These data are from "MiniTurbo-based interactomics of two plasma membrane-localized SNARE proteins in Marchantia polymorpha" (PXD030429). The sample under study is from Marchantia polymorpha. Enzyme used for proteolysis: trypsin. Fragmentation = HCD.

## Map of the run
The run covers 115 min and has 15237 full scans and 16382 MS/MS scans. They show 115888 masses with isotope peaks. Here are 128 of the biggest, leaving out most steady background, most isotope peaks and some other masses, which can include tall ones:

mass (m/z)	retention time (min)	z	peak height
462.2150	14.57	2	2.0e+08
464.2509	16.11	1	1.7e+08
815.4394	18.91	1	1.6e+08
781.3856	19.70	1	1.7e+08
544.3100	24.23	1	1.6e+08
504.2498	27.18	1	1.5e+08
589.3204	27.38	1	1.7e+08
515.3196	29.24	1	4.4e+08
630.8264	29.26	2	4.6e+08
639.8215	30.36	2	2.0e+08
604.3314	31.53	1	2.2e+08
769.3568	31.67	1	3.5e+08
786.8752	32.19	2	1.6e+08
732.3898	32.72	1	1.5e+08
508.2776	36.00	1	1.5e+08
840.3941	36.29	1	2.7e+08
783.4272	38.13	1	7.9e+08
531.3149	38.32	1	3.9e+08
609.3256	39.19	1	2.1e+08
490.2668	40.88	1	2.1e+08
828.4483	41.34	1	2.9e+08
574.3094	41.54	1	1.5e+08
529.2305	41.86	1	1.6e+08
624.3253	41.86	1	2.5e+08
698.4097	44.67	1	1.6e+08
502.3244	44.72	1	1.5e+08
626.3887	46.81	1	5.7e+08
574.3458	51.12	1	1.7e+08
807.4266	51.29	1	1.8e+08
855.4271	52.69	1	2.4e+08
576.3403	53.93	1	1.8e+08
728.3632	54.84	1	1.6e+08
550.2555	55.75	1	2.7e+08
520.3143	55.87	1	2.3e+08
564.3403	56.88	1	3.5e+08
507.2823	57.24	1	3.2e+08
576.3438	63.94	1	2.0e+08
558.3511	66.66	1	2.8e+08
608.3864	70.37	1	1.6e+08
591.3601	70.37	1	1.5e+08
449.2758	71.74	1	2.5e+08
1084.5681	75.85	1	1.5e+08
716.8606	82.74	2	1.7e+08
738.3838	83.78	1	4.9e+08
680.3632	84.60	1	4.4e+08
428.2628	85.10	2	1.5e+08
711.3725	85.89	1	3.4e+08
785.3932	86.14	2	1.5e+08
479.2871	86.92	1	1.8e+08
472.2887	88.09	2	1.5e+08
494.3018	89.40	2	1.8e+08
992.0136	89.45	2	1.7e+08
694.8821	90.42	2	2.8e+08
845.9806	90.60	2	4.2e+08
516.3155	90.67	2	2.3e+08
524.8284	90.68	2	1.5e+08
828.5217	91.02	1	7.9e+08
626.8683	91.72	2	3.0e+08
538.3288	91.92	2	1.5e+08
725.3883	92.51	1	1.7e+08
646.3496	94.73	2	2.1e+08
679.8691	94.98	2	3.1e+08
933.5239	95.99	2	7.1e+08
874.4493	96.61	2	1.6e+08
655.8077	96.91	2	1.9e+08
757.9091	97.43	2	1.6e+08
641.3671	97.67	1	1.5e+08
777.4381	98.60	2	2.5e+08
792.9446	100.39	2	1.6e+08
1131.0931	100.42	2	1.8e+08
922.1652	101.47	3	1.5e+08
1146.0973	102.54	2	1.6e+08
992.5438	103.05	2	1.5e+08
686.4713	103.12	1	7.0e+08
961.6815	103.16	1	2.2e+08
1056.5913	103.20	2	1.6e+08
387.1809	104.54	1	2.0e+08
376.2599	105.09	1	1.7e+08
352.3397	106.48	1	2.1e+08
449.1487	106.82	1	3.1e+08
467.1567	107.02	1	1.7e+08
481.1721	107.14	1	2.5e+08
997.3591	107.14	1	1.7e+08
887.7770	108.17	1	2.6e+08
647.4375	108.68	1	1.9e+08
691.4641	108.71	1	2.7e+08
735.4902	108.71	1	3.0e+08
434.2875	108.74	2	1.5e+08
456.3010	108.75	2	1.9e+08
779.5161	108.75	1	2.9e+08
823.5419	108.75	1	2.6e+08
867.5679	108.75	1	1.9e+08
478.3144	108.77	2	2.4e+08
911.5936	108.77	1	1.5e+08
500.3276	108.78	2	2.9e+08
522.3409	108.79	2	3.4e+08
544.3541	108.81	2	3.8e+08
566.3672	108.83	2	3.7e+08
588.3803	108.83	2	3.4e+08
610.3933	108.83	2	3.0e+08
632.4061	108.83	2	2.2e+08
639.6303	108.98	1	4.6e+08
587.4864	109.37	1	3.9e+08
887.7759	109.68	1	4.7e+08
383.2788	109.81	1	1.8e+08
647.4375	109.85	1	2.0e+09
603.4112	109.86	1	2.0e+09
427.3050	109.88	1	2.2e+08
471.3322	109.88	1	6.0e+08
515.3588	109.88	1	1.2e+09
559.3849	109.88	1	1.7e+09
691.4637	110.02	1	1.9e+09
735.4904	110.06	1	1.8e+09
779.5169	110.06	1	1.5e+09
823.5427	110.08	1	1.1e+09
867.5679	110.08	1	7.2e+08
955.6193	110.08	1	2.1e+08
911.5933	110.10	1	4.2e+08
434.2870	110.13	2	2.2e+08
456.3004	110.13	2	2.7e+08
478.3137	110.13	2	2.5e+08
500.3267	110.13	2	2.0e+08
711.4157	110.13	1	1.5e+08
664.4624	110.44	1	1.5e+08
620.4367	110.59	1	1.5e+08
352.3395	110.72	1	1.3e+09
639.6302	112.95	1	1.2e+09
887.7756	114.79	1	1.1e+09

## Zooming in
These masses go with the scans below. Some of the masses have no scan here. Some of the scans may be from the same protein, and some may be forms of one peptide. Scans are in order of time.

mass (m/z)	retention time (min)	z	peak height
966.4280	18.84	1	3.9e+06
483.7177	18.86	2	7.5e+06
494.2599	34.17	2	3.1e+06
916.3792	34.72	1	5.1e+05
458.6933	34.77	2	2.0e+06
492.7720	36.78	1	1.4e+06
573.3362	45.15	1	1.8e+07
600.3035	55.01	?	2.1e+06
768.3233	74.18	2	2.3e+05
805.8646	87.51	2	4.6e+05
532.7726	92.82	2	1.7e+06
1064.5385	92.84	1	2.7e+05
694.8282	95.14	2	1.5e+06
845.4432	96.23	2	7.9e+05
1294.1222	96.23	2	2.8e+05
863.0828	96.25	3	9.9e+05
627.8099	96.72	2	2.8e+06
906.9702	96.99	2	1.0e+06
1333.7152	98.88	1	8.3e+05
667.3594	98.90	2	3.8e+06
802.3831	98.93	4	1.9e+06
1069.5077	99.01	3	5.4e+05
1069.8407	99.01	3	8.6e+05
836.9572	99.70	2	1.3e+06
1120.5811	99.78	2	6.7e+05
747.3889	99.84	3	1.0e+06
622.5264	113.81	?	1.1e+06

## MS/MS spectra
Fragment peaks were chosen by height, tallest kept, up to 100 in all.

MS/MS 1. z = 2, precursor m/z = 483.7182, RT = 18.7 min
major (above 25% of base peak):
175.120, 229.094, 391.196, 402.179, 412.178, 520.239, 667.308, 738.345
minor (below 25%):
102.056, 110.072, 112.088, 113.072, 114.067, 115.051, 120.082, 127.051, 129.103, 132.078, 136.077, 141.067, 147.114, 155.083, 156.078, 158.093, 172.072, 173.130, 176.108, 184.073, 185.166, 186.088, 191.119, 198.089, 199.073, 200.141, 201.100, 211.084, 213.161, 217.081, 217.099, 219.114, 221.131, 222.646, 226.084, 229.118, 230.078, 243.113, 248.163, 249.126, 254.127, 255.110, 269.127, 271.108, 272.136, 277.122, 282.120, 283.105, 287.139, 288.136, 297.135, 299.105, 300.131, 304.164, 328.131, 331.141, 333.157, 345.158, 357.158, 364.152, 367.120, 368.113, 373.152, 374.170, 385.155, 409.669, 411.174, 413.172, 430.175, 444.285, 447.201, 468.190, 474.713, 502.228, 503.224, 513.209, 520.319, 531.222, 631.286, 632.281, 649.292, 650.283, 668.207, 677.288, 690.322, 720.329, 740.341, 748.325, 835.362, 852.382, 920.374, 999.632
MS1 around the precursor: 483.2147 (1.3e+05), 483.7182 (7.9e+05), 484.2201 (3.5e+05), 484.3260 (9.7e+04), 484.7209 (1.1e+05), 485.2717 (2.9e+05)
Annotated peaks:
  175.120 y_1
  304.164 y_2
  391.196 y_3
  520.239 y_4
  667.308 y_5
  738.345 y_6
  852.382 y_7
  115.051 b_2
  229.094 b_3
  300.131 b_4
  447.201 b_5
  158.093 y_1-NH3
  287.139 y_2-NH3
  374.170 y_3-NH3
  502.228 y_4-H2O
  649.292 y_5-H2O
  650.283 y_5-NH3
  720.329 y_6-H2O
  835.362 y_7-NH3
  211.084 b_3-H2O
  282.120 b_4-H2O
  283.105 b_4-NH3
  430.175 b_5-NH3
  201.100 a_3
  272.136 a_4
  474.713 precursor-H2O²⁺
  172.072 int. GN
  186.088 int. NA
  191.119 int. AF-CO
  199.073 int. ES-H2O
  217.081 int. ES
  219.114 int. AF
  243.113 int. GNA
  249.126 int. FE-CO
  277.122 int. FE
  333.157 int. NAF
  364.152 int. FES
  102.056 imm(E)
  112.088 imm(R-NH3)
  120.082 imm(F)
Peptide call: GGNAFESER
Chance of being right: 99%
Protein: BAT2 N-terminal domain-containing protein (AXG93_4291s1000, A0A176VQG3)

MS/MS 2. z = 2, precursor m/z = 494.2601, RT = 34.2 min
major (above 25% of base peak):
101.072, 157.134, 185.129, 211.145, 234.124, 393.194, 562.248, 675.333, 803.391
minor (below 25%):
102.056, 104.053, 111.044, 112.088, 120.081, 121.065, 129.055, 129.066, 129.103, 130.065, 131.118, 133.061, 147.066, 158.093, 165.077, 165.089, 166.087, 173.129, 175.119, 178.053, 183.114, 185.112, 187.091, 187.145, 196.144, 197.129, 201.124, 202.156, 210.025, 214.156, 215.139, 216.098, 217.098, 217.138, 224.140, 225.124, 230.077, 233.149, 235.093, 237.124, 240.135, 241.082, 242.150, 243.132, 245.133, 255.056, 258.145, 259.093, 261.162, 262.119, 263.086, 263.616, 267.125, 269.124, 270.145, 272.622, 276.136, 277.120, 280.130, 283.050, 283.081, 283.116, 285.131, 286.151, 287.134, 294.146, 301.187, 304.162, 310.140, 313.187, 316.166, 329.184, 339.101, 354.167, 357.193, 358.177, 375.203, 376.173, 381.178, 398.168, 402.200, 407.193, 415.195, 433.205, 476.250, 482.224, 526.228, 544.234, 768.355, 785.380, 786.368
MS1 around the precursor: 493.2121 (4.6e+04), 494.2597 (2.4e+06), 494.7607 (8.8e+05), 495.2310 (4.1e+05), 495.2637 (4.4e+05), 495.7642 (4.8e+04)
Annotated peaks:
  175.119 y_1
  304.162 y_2
  433.205 y_3
  562.248 y_4
  675.333 y_5
  803.391 y_6
  402.200 y_6²⁺
  185.129 b_2
  313.187 b_3
  158.093 y_1-NH3
  286.151 y_2-H2O
  287.134 y_2-NH3
  415.195 y_3-H2O
  544.234 y_4-H2O
  272.622 y_4-H2O²⁺
  785.380 y_6-H2O
  786.368 y_6-NH3
  393.194 y_6-H2O²⁺
  157.134 a_2
  214.156 int. IQ-CO
  241.082 int. EE-H2O
  242.150 int. IQ
  259.093 int. EE
  101.072 imm(Q)
  102.056 imm(E)
  112.088 imm(R-NH3)
Peptide call: AIQLEEER
Chance of being right: 99%
Protein: BAT2 N-terminal domain-containing protein (AXG93_4291s1000, A0A176VQG3)

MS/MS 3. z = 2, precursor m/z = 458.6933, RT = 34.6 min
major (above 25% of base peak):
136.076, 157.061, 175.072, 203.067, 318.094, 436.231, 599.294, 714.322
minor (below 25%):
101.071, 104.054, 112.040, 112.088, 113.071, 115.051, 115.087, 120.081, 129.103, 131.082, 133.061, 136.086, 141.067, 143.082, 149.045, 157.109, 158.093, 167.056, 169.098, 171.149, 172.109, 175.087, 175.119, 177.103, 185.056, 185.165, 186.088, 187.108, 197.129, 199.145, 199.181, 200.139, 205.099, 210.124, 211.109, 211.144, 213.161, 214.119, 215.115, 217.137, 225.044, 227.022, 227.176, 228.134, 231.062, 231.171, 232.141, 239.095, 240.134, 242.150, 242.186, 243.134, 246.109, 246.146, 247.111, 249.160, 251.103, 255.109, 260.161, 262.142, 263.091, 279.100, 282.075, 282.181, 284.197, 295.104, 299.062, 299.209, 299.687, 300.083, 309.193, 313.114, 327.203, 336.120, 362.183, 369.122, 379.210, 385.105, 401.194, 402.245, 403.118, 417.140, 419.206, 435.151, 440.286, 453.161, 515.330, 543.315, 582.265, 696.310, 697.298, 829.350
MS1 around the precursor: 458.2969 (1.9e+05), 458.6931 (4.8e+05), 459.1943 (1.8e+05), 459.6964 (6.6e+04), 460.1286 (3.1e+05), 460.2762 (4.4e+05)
Annotated peaks:
  175.119 y_1
  232.141 y_2
  379.210 y_3
  436.231 y_4
  599.294 y_5
  714.322 y_6
  829.350 y_7
  203.067 b_2
  318.094 b_3
  157.109 y_1-H2O
  158.093 y_1-NH3
  215.115 y_2-NH3
  362.183 y_3-NH3
  419.206 y_4-NH3
  582.265 y_5-NH3
  696.310 y_6-H2O
  697.298 y_6-NH3
  185.056 b_2-H2O
  300.083 b_3-H2O
  175.072 a_2
  177.103 int. GF-CO
  205.099 int. GF
  231.062 int. DD
  251.103 int. DY-CO
  279.100 int. DY
  336.120 int. DYG
  112.088 imm(R-NH3)
  120.081 imm(F)
  136.076 imm(Y)
Peptide call: SDDYGFGR
Chance of being right: 99%
Protein: BAT2 N-terminal domain-containing protein (AXG93_4291s1000, A0A176VQG3)

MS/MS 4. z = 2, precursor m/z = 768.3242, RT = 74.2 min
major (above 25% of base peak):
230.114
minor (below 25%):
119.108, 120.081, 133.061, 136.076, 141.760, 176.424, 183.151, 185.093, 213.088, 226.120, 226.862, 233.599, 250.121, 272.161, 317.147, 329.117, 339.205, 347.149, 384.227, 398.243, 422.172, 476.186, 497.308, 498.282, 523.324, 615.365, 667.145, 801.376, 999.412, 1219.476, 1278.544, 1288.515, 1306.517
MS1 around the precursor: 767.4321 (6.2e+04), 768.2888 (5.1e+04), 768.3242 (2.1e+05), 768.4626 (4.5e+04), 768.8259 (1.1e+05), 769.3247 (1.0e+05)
Annotated peaks:
  133.061 y_1
  230.114 y_2
  317.147 y_3
  999.412 b_8
  213.088 y_2-NH3
  250.121 a_2
  185.093 int. SP
  136.076 imm(Y)
Peptide call: NYGERDTYYGSPN
Chance of being right: 85%
Other contenders: something unlisted (confidence 15%)
Protein: BAT2 N-terminal domain-containing protein (AXG93_4291s1000, A0A176VQG3)

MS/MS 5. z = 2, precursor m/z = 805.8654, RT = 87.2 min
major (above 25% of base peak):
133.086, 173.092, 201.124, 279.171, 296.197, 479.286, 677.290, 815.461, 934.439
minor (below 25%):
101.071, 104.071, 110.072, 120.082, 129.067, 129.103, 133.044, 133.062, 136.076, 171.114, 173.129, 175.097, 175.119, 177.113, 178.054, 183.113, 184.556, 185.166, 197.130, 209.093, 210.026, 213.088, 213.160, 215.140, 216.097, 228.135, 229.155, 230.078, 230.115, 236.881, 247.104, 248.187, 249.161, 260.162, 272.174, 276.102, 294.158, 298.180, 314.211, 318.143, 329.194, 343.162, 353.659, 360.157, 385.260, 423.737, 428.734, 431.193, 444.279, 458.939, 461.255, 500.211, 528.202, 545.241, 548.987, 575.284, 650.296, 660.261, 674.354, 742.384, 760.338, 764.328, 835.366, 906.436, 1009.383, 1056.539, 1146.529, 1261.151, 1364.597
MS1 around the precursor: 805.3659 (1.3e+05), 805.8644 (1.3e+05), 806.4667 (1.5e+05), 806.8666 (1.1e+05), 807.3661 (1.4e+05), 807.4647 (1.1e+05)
Annotated peaks:
  133.062 y_1
  247.104 y_2
  318.143 y_3
  677.290 y_6
  216.097 b_3
  764.328 b_7
  835.366 b_8
  934.439 b_9
  1146.529 b_11
  1364.597 b_13
  230.078 y_2-NH3
  660.261 y_6-NH3
  360.157 int. PDF
  431.193 int. PDFA
  120.082 imm(F)
  136.076 imm(Y)
Peptide call: GGTNRYDAVPDFANN
Chance of being right: 99%
Protein: BAT2 N-terminal domain-containing protein (AXG93_4291s1000, A0A176VQG3)

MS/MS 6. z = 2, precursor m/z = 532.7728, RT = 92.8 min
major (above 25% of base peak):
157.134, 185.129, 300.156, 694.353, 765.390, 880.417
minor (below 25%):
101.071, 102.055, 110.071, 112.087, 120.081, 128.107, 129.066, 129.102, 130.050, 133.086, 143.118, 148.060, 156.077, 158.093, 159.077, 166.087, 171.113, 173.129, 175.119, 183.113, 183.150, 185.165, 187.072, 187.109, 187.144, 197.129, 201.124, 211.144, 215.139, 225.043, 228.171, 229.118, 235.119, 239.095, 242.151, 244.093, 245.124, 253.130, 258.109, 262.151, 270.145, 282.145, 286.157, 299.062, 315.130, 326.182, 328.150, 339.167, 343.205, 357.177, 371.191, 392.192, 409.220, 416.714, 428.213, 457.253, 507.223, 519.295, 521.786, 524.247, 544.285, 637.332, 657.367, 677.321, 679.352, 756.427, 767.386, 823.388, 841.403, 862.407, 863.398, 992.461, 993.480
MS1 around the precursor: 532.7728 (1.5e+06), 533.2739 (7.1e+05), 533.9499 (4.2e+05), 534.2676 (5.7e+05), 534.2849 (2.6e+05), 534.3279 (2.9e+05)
Annotated peaks:
  175.119 y_1
  262.151 y_2
  409.220 y_3
  524.247 y_4
  637.332 y_5
  694.353 y_6
  765.390 y_7
  880.417 y_8
  185.129 b_2
  300.156 b_3
  371.191 b_4
  428.213 b_5
  158.093 y_1-NH3
  245.124 y_2-NH3
  392.192 y_3-NH3
  507.223 y_4-NH3
  677.321 y_6-NH3
  339.167 y_6-NH3²⁺
  862.407 y_8-H2O
  863.398 y_8-NH3
  282.145 b_3-H2O
  157.134 a_2
  101.071 int. AG-CO
  129.066 int. AG
  143.118 int. GL-CO
  159.077 int. DA-CO
  171.113 int. GL
  187.072 int. DA
  201.124 int. LD-CO
  229.118 int. LD
  242.151 int. AGL
  244.093 int. DAG
  357.177 int. LDAG
  112.087 imm(R-NH3)
  120.081 imm(F)
Peptide call: ALDAGLDFSR
Chance of being right: 99%
Protein: BAT2 N-terminal domain-containing protein (AXG93_4291s1000, A0A176VQG3)

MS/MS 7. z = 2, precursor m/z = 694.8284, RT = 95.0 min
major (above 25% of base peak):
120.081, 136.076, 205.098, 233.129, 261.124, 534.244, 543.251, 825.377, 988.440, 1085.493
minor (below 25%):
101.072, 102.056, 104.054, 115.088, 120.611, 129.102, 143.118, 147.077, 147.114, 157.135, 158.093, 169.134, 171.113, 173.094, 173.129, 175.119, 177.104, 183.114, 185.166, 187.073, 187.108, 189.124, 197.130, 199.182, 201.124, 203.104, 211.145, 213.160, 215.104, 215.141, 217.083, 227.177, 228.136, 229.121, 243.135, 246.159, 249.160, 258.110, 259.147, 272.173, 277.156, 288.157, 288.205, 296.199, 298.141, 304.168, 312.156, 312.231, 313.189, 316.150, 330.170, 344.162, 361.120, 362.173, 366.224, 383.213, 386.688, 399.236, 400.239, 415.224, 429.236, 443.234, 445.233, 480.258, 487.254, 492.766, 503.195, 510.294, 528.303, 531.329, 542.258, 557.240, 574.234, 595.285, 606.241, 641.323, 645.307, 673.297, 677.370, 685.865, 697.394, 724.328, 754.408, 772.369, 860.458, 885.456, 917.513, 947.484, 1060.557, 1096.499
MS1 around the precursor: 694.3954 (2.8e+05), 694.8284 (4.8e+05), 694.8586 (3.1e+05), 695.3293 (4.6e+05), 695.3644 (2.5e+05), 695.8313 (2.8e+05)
Annotated peaks:
  175.119 y_1
  246.159 y_2
  480.258 y_4
  595.285 y_5
  724.328 y_6
  825.377 y_7
  988.440 y_8
  1085.493 y_9
  543.251 y_9²⁺
  205.098 b_2
  304.168 b_3
  158.093 y_1-NH3
  534.244 y_9-H2O²⁺
  383.213 b_4-H2O
  177.104 a_2
  169.134 int. VP-CO
  197.130 int. VP
  233.129 int. PY-CO
  261.124 int. PY
  344.162 int. PYT-H2O
  362.173 int. PYT
  606.241 int. PYTED
  102.056 imm(E)
  120.081 imm(F)
  136.076 imm(Y)
Peptide call: FGVPYTEDSFAR
Chance of being right: 99%
Protein: BAT2 N-terminal domain-containing protein (AXG93_4291s1000, A0A176VQG3)

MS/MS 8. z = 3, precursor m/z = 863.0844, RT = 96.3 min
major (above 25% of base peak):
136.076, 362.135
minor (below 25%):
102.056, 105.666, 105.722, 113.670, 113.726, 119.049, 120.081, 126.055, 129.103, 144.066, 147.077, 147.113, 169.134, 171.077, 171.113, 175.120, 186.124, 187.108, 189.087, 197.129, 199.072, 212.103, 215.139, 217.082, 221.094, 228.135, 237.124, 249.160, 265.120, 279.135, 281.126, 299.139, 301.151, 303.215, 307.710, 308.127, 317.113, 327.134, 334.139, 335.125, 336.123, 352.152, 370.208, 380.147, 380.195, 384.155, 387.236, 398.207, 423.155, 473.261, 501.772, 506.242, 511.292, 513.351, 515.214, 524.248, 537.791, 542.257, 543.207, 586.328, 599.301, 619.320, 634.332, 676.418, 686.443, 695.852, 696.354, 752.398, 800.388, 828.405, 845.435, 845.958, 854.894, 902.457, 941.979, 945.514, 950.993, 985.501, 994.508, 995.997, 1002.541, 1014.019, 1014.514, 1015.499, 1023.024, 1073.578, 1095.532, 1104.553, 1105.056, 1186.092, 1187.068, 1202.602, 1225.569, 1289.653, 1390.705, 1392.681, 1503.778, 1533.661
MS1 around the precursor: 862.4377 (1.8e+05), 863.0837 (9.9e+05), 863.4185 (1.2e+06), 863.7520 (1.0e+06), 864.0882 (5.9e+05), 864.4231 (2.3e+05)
Annotated peaks:
  147.113 y_1
  303.215 y_2
  513.351 y_4
  676.418 y_5
  945.514 y_8
  473.261 y_8²⁺
  1002.541 y_9
  501.772 y_9²⁺
  1073.578 y_10
  1202.602 y_11
  1289.653 y_12
  1390.705 y_13
  695.852 y_13²⁺
  1503.778 y_14
  752.398 y_14²⁺
  845.435 y_16²⁺
  902.457 y_17²⁺
  950.993 y_18²⁺
  994.508 y_19²⁺
  1023.024 y_20²⁺
  1104.553 y_21²⁺
  1186.092 y_22²⁺
  217.082 b_2
  380.147 b_3
  543.207 b_4
  129.103 y_1-H2O
  985.501 y_9-NH3
  941.979 y_18-H2O²⁺
  1014.019 y_20-H2O²⁺
  1014.514 y_20-NH3²⁺
  1095.532 y_21-H2O²⁺
  199.072 b_2-H2O
  362.135 b_3-H2O
  189.087 a_2
  352.152 a_3
  515.214 a_4
  187.108 int. SV
  197.129 int. LT-H2O
  212.103 int. PN
  215.139 int. LT
  221.094 int. YG
  237.124 int. TY-CO
  265.120 int. TY
  299.139 int. YY-CO
  301.151 int. NSV
  308.127 int. YGS
  327.134 int. YY
  384.155 int. YYG
  398.207 int. PNSV
  511.292 int. PNSVL
  102.056 imm(E)
  136.076 imm(Y)
  696.354 y_13²⁺ iso1
  1105.056 y_21²⁺ iso1
Peptide call: DTYYGSPNSVLTSEAGPGDYPIRK
Chance of being right: 99%
Protein: BAT2 N-terminal domain-containing protein (AXG93_4291s1000, A0A176VQG3)

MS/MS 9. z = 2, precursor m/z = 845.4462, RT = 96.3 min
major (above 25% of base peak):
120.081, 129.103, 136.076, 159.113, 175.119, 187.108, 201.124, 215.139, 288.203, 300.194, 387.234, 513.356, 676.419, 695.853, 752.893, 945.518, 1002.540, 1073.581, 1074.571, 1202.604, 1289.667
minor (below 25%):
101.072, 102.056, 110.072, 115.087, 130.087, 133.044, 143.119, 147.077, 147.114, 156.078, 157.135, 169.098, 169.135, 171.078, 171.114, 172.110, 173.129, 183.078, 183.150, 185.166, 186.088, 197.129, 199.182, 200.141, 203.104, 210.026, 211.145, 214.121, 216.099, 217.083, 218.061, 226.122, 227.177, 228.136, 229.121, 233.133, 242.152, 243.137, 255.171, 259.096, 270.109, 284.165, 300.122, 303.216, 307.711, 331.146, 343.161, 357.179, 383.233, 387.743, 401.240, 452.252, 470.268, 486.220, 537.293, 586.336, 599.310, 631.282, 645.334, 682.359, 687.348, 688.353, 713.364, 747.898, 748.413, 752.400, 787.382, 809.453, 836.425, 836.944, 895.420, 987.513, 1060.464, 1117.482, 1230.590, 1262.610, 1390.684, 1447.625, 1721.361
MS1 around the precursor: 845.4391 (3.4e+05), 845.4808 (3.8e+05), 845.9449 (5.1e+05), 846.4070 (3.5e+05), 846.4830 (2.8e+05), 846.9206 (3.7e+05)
Relative to scan 8, this peptide measures about 897.35 Da lighter. The two peak together, so the shorter may have broken off the longer in the ion source. The peaks in common include that scan's y_8, y_9, y_10, y_11, y_12, y_13, y_13²⁺ and y_14²⁺.
Annotated peaks:
  147.114 y_1
  303.216 y_2
  513.356 y_4
  676.419 y_5
  945.518 y_8
  1002.540 y_9
  1073.581 y_10
  537.293 y_10²⁺
  1202.604 y_11
  1289.667 y_12
  645.334 y_12²⁺
  1390.684 y_13
  695.853 y_13²⁺
  752.400 y_14²⁺
  187.108 b_2
  300.194 b_3
  401.240 b_4
  688.353 b_7
  129.103 y_1-H2O
  130.087 y_1-NH3
  687.348 y_13-NH3²⁺
  169.098 b_2-H2O
  383.233 b_4-H2O
  470.268 b_5-H2O
  599.310 b_6-H2O
  159.113 a_2
  836.944 precursor-NH3²⁺
  183.150 int. PI-CO
  197.129 int. LT-H2O
  211.145 int. PI
  215.139 int. LT
  217.083 int. SE
  226.122 int. AGP
  270.109 int. PGD
  102.056 imm(E)
  136.076 imm(Y)
Peptide call: SVLTSEAGPGDYPIRK
Chance of being right: 99%
Protein: BAT2 N-terminal domain-containing protein (AXG93_4291s1000, A0A176VQG3)

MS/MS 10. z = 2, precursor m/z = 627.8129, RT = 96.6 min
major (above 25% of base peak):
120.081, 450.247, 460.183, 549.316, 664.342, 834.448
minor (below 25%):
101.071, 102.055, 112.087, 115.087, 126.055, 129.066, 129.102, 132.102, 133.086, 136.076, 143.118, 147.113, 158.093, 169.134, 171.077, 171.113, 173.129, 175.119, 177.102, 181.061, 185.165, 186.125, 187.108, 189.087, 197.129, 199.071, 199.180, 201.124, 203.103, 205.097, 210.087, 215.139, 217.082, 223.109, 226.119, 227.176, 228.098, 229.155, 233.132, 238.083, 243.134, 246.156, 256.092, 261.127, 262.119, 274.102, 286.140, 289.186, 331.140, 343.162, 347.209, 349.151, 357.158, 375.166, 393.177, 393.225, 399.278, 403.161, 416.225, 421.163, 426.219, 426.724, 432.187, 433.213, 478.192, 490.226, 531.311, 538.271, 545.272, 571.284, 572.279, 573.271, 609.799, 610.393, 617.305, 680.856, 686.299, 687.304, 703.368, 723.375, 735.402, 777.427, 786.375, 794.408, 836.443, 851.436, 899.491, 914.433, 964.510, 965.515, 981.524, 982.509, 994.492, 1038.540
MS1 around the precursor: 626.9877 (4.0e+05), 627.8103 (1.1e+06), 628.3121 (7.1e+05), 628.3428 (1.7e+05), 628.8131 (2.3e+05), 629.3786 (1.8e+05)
Annotated peaks:
  175.119 y_1
  246.156 y_2
  393.225 y_3
  450.247 y_4
  549.316 y_5
  664.342 y_6
  777.427 y_7
  834.448 y_8
  981.524 y_9
  1038.540 y_10
  217.082 b_2
  274.102 b_3
  478.192 b_5
  158.093 y_1-NH3
  199.071 b_2-H2O
  256.092 b_3-H2O
  403.161 b_4-H2O
  460.183 b_5-H2O
  573.271 b_6-H2O
  102.055 a_1
  189.087 a_2
  143.118 int. GI-CO
  171.113 int. GI
  177.102 int. GF-CO
  205.097 int. GF
  262.119 int. GFG
  286.140 int. GID
  349.151 int. SGFG
  112.087 imm(R-NH3)
  120.081 imm(F)
Peptide call: ESGFGIDVGFAR
Chance of being right: 90%
Protein: BAT2 N-terminal domain-containing protein (AXG93_4291s1000, A0A176VQG3)

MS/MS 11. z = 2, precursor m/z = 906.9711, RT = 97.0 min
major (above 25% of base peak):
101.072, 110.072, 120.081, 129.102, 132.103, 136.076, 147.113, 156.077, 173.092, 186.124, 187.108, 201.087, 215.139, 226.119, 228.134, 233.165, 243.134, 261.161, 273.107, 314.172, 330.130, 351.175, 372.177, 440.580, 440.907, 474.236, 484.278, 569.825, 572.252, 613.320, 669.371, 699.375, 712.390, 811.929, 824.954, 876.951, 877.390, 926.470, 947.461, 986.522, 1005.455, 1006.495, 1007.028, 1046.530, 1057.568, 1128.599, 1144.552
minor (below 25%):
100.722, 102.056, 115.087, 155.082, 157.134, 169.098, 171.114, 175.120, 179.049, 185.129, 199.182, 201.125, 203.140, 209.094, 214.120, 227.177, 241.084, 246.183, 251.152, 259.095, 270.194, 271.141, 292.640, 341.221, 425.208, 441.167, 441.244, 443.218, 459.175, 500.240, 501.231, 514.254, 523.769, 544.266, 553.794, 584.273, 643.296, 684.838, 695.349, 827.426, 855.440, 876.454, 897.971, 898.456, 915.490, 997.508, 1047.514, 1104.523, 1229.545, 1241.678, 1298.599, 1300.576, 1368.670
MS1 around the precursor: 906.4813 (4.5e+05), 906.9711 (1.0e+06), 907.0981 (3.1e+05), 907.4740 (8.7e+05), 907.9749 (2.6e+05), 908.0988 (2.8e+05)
Annotated peaks:
  132.103 y_1
  203.140 y_2
  915.490 y_8
  986.522 y_9
  1057.568 y_10
  1128.599 y_11
  1241.678 y_12
  243.134 b_2
  372.177 b_3
  572.252 b_5
  827.426 b_8
  898.456 b_9
  1368.670 b_13
  684.838 b_13²⁺
  185.129 y_2-H2O
  314.172 y_3-H2O
  712.390 y_14-H2O²⁺
  215.139 a_2
  897.971 precursor-H2O²⁺
  214.120 int. AAA
  330.130 int. EEA
  459.175 int. EEEA
  102.056 imm(E)
Peptide call: LEEEAIAAANRAELEAL
Chance of being right: 99%
Protein: BAT2 N-terminal domain-containing protein (AXG93_4291s1000, A0A176VQG3)

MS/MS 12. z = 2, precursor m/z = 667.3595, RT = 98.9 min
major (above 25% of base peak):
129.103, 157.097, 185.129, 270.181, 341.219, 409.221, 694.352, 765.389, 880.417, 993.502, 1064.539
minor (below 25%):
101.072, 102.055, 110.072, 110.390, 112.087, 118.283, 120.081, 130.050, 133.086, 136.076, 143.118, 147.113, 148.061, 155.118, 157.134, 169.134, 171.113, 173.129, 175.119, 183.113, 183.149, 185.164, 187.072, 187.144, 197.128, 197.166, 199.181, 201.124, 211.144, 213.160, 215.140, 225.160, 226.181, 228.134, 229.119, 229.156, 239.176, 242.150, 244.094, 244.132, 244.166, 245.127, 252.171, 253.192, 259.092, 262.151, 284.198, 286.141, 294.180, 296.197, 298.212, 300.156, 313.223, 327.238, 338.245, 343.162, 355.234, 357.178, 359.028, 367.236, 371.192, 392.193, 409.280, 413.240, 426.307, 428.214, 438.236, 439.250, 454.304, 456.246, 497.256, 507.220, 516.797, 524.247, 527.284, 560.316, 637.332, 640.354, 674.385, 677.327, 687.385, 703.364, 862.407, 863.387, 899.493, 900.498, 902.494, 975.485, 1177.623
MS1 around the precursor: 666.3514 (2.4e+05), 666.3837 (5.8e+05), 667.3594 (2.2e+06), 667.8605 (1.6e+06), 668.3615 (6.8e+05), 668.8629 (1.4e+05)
Against scan 6, the neutral mass is about 269.17 Da heavier. The peaks in common include that scan's y_1, y_2, y_3, y_4, y_5, y_6, y_7 and y_8. Shifted by that mass: scan 6's b_2 to 454.304 (b_5 here).
Annotated peaks:
  175.119 y_1
  262.151 y_2
  409.221 y_3
  524.247 y_4
  637.332 y_5
  694.352 y_6
  765.389 y_7
  880.417 y_8
  993.502 y_9
  497.256 y_9²⁺
  1064.539 y_10
  1177.623 y_11
  157.097 b_2
  270.181 b_3
  341.219 b_4
  454.304 b_5
  245.127 y_2-NH3
  392.193 y_3-NH3
  507.220 y_4-NH3
  677.327 y_6-NH3
  862.407 y_8-H2O
  863.387 y_8-NH3
  975.485 y_9-H2O
  252.171 b_3-H2O
  129.103 a_2
  313.223 a_4
  426.307 a_5
  143.118 int. GL-CO
  157.134 int. LA-CO
  171.113 int. GL
  185.129 int. LA
  185.164 int. VL-CO
  187.072 int. DA
  201.124 int. LD-CO
  213.160 int. VL
  229.119 int. LD
  242.150 int. AGL
  244.094 int. DAG
  284.198 int. VLA
  286.141 int. GLD
  298.212 int. LAL
  300.156 int. ALD
  357.178 int. LDAG
  371.192 int. ALDA
  413.240 int. LALD
  112.087 imm(R-NH3)
  120.081 imm(F)
Peptide call: GVLALDAGLDFSR
Chance of being right: 99%
Protein: BAT2 N-terminal domain-containing protein (AXG93_4291s1000, A0A176VQG3)

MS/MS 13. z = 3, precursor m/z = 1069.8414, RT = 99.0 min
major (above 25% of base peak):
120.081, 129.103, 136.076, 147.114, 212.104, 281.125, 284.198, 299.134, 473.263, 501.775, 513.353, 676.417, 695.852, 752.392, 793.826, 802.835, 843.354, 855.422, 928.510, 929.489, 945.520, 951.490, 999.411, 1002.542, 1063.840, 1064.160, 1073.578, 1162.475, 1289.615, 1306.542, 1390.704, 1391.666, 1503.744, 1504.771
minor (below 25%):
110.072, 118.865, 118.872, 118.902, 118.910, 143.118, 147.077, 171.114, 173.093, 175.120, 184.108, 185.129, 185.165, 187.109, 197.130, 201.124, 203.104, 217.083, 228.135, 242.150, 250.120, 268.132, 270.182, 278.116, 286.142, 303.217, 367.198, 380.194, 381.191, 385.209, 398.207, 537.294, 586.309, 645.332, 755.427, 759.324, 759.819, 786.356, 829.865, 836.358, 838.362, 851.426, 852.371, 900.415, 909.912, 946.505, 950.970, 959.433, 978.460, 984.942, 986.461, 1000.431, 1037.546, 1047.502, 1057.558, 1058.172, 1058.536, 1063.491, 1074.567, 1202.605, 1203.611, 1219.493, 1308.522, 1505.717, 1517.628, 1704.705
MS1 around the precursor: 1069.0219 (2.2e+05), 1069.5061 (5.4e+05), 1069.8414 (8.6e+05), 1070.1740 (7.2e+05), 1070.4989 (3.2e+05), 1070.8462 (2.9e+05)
Annotated peaks:
  147.114 y_1
  303.217 y_2
  513.353 y_4
  676.417 y_5
  945.520 y_8
  473.263 y_8²⁺
  1002.542 y_9
  501.775 y_9²⁺
  1073.578 y_10
  537.294 y_10²⁺
  1202.605 y_11
  645.332 y_12²⁺
  1390.704 y_13
  695.852 y_13²⁺
  752.392 y_14²⁺
  278.116 b_2
  836.358 b_7
  999.411 b_8
  1162.475 b_9
  1219.493 b_10
  1306.542 b_11
  1517.628 b_13
  759.324 b_13²⁺
  802.835 b_14²⁺
  852.371 b_15²⁺
  959.433 b_17²⁺
  129.103 y_1-H2O
  793.826 b_14-H2O²⁺
  250.120 a_2
  1063.840 precursor-NH3³⁺
  184.108 int. PN-CO
  187.109 int. SV
  212.104 int. PN
  217.083 int. DT
  281.125 int. SPN-H2O
  299.134 int. SPN
  398.207 int. PNSV
  136.076 imm(Y)
  759.819 b_13²⁺ iso1
  1203.611 y_11 iso1
Peptide call: NYGERDTYYGSPNSVLTSEAGPGDYPIRK selected as M+1
Chance of being right: 99%
Protein: BAT2 N-terminal domain-containing protein (AXG93_4291s1000, A0A176VQG3)

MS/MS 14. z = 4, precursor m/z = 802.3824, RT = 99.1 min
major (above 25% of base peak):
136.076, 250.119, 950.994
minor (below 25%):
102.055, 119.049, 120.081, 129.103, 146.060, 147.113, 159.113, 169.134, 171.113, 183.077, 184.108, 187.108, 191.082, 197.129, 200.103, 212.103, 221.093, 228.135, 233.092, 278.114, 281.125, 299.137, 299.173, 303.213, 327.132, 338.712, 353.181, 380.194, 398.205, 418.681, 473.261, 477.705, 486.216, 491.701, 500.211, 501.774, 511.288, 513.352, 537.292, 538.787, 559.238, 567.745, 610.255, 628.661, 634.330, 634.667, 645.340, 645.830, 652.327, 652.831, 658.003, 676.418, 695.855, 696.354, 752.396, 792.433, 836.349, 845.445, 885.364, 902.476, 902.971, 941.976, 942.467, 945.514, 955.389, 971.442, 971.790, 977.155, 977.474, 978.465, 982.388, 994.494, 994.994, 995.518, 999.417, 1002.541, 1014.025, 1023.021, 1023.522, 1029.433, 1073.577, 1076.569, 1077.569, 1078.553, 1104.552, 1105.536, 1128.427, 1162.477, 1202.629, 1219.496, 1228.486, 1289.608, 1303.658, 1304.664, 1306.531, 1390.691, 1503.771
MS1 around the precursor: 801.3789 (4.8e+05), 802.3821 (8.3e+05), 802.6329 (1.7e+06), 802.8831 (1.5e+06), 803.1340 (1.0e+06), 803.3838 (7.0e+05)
Compared with scan 8, this peptide measures about 619.27 Da heavier. Recurring here: scan 8's y_14, y_14²⁺, y_16²⁺, y_17²⁺, y_18²⁺, y_19²⁺, y_20²⁺ and y_21²⁺. Moved by the same mass: that scan's b_2 to 836.349 (b_7 here), b_3 to 999.417 (b_8 here), b_4 to 1162.477 (b_9 here).
Annotated peaks:
  147.113 y_1
  303.213 y_2
  513.352 y_4
  676.418 y_5
  338.712 y_5²⁺
  945.514 y_8
  473.261 y_8²⁺
  1002.541 y_9
  501.774 y_9²⁺
  1073.577 y_10
  537.292 y_10²⁺
  1202.629 y_11
  645.340 y_12²⁺
  1390.691 y_13
  695.855 y_13²⁺
  1503.771 y_14
  752.396 y_14²⁺
  845.445 y_16²⁺
  902.476 y_17²⁺
  950.994 y_18²⁺
  634.330 y_18³⁺
  994.494 y_19²⁺
  1023.021 y_20²⁺
  1104.552 y_21²⁺
  977.155 y_27³⁺
  278.114 b_2
  836.349 b_7
  418.681 b_7²⁺
  999.417 b_8
  500.211 b_8²⁺
  1162.477 b_9
  1219.496 b_10
  610.255 b_10²⁺
  1306.531 b_11
  129.103 y_1-H2O
  941.976 y_18-H2O²⁺
  942.467 y_18-NH3²⁺
  1014.025 y_20-H2O²⁺
  982.388 b_8-NH3
  491.701 b_8-NH3²⁺
  250.119 a_2
  159.113 int. SV-CO
  184.108 int. PN-CO
  187.108 int. SV
  212.103 int. PN
  221.093 int. YG
  281.125 int. SPN-H2O
  299.137 int. SPN
  327.132 int. YY
  398.205 int. PNSV
  511.288 int. PNSVL
  102.055 imm(E)
  136.076 imm(Y)
  634.667 y_18³⁺ iso1
  696.354 y_13²⁺ iso1
  902.971 y_17²⁺ iso1
  994.994 y_19²⁺ iso1
  1023.522 y_20²⁺ iso1
Peptide call: NYGERDTYYGSPNSVLTSEAGPGDYPIRK
Chance of being right: 99%
Protein: BAT2 N-terminal domain-containing protein (AXG93_4291s1000, A0A176VQG3)

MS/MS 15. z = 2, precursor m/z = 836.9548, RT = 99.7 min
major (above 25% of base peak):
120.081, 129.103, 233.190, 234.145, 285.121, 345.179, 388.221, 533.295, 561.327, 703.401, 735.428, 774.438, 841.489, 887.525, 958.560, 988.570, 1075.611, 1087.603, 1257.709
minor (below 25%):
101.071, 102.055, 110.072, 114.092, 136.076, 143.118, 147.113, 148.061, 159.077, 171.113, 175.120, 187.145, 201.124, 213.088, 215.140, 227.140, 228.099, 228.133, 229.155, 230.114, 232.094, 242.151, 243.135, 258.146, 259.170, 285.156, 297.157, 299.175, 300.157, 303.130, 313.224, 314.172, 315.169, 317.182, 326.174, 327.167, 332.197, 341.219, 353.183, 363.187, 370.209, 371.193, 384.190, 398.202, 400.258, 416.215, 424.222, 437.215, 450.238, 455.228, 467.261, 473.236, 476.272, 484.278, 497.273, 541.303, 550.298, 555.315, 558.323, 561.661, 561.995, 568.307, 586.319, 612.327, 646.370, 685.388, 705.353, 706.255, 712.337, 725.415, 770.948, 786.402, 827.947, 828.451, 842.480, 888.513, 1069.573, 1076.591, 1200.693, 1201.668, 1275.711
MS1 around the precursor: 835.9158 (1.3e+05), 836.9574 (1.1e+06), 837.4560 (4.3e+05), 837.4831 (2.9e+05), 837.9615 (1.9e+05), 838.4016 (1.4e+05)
Annotated peaks:
  147.113 y_1
  234.145 y_2
  363.187 y_3
  476.272 y_4
  533.295 y_5
  703.401 y_7
  774.438 y_8
  887.525 y_9
  958.560 y_10
  1087.603 y_11
  1200.693 y_12
  1257.709 y_13
  159.077 b_2
  303.130 b_4
  416.215 b_5
  473.236 b_6
  586.319 b_7
  786.402 b_9
  129.103 y_1-H2O
  345.179 y_3-H2O
  685.388 y_7-H2O
  228.099 b_3-H2O
  285.121 b_4-H2O
  398.202 b_5-H2O
  455.228 b_6-H2O
  568.307 b_7-H2O
  388.221 a_5
  558.323 a_7
  827.947 precursor-H2O²⁺
  828.451 precursor-NH3²⁺
  143.118 int. GL-CO
  171.113 int. GL
  215.140 int. IE-CO
  228.133 int. GLG
  232.094 int. SSG
  242.151 int. LAG
  243.135 int. IE
  258.146 int. SGL
  300.157 int. GIE
  314.172 int. IEA
  315.169 int. SGLG
  341.219 int. GLGI
  371.193 int. GIEA
  102.055 imm(E)
Peptide call: ASSGLGIEALAGLGLESK
Chance of being right: 90%
Protein: BAT2 N-terminal domain-containing protein (AXG93_4291s1000, A0A176VQG3)

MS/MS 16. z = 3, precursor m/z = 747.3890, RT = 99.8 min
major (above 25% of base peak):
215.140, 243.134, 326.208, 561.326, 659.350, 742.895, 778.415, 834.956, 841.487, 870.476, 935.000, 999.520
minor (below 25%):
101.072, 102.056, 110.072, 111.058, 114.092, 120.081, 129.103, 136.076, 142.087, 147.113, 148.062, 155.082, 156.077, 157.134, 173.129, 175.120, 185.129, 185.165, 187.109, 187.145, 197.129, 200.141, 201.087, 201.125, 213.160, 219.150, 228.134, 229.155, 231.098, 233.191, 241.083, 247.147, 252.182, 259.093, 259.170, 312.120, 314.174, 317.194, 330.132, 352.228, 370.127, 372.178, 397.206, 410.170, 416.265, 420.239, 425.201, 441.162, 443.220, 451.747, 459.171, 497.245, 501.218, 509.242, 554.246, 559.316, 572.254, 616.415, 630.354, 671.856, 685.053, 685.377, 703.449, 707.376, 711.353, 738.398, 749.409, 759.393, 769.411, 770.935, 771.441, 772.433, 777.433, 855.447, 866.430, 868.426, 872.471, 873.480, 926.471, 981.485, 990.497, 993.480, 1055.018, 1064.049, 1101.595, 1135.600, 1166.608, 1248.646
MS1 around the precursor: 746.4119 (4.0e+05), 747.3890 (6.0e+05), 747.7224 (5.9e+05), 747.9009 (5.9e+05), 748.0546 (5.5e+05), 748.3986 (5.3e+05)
Relative to scan 11, the neutral mass is about 427.22 Da heavier. The peaks in common include that scan's b_2, b_3 and b_5. Moved by the same mass: scan 11's y_1 to 559.316 (y_5 here), y_2 to 630.354 (y_6 here).
Annotated peaks:
  175.120 y_1
  317.194 y_3
  559.316 y_5
  630.354 y_6
  759.393 y_7
  872.471 y_8
  671.856 y_12²⁺
  707.376 y_13²⁺
  742.895 y_14²⁺
  778.415 y_15²⁺
  834.956 y_16²⁺
  870.476 y_17²⁺
  935.000 y_18²⁺
  999.520 y_19²⁺
  1064.049 y_20²⁺
  243.134 b_2
  372.178 b_3
  501.218 b_4
  572.254 b_5
  855.447 y_8-NH3
  769.411 y_15-H2O²⁺
  926.471 y_18-NH3²⁺
  990.497 y_19-H2O²⁺
  1055.018 y_20-H2O²⁺
  554.246 b_5-H2O
  215.140 a_2
  157.134 int. AI-CO
  185.129 int. AI
  201.087 int. EA
  231.098 int. EE-CO
  241.083 int. EE-H2O
  259.093 int. EE
  312.120 int. EEA-H2O
  314.174 int. EAI
  330.132 int. EEA
  459.171 int. EEEA
  102.056 imm(E)
Peptide call: LEEEAIAAANRAELEALEAAR
Chance of being right: 99%
Protein: BAT2 N-terminal domain-containing protein (AXG93_4291s1000, A0A176VQG3)

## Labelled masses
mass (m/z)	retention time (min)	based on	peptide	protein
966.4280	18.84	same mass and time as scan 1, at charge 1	GGNAFESER	BAT2 N-terminal domain-containing protein (A0A176VQG3)
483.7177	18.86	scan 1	GGNAFESER	BAT2 N-terminal domain-containing protein (A0A176VQG3)
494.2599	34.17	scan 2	AIQLEEER	BAT2 N-terminal domain-containing protein (A0A176VQG3)
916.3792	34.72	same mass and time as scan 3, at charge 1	SDDYGFGR	BAT2 N-terminal domain-containing protein (A0A176VQG3)
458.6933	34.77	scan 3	SDDYGFGR	BAT2 N-terminal domain-containing protein (A0A176VQG3)
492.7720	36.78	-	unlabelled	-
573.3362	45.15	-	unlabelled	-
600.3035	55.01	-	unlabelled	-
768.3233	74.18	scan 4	NYGERDTYYGSPN	BAT2 N-terminal domain-containing protein (A0A176VQG3)
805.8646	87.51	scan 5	GGTNRYDAVPDFANN	BAT2 N-terminal domain-containing protein (A0A176VQG3)
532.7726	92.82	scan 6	ALDAGLDFSR	BAT2 N-terminal domain-containing protein (A0A176VQG3)
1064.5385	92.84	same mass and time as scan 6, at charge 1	ALDAGLDFSR	BAT2 N-terminal domain-containing protein (A0A176VQG3)
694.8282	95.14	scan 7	FGVPYTEDSFAR	BAT2 N-terminal domain-containing protein (A0A176VQG3)
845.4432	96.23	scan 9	SVLTSEAGPGDYPIRK	BAT2 N-terminal domain-containing protein (A0A176VQG3)
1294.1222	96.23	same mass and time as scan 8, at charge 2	DTYYGSPNSVLTSEAGPGDYPIRK	BAT2 N-terminal domain-containing protein (A0A176VQG3)
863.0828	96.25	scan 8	DTYYGSPNSVLTSEAGPGDYPIRK	BAT2 N-terminal domain-containing protein (A0A176VQG3)
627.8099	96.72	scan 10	ESGFGIDVGFAR	BAT2 N-terminal domain-containing protein (A0A176VQG3)
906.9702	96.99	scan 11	LEEEAIAAANRAELEAL	BAT2 N-terminal domain-containing protein (A0A176VQG3)
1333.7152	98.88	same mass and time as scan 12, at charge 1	GVLALDAGLDFSR	BAT2 N-terminal domain-containing protein (A0A176VQG3)
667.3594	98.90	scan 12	GVLALDAGLDFSR	BAT2 N-terminal domain-containing protein (A0A176VQG3)
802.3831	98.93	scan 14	NYGERDTYYGSPNSVLTSEAGPGDYPIRK	BAT2 N-terminal domain-containing protein (A0A176VQG3)
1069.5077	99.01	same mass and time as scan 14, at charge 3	NYGERDTYYGSPNSVLTSEAGPGDYPIRK	BAT2 N-terminal domain-containing protein (A0A176VQG3)
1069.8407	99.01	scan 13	NYGERDTYYGSPNSVLTSEAGPGDYPIRK selected as M+1	BAT2 N-terminal domain-containing protein (A0A176VQG3)
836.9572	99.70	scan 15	ASSGLGIEALAGLGLESK	BAT2 N-terminal domain-containing protein (A0A176VQG3)
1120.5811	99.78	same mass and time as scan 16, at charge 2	LEEEAIAAANRAELEALEAAR	BAT2 N-terminal domain-containing protein (A0A176VQG3)
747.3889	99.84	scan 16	LEEEAIAAANRAELEALEAAR	BAT2 N-terminal domain-containing protein (A0A176VQG3)
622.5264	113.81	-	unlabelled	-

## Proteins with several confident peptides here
- Scans 1, 2, 3, 4, 5, 6, 7, 8, 9, 10, 11, 12, 13, 14, 15 and 16: 15 peptides of BAT2 N-terminal domain-containing protein (AXG93_4291s1000, A0A176VQG3). These scans cover residues 441-448, 477-488, 659-673, 683-695, 699-710, 722-739, 811-831, 846-853, 976-984 and 1030-1058 of its 2921 residues.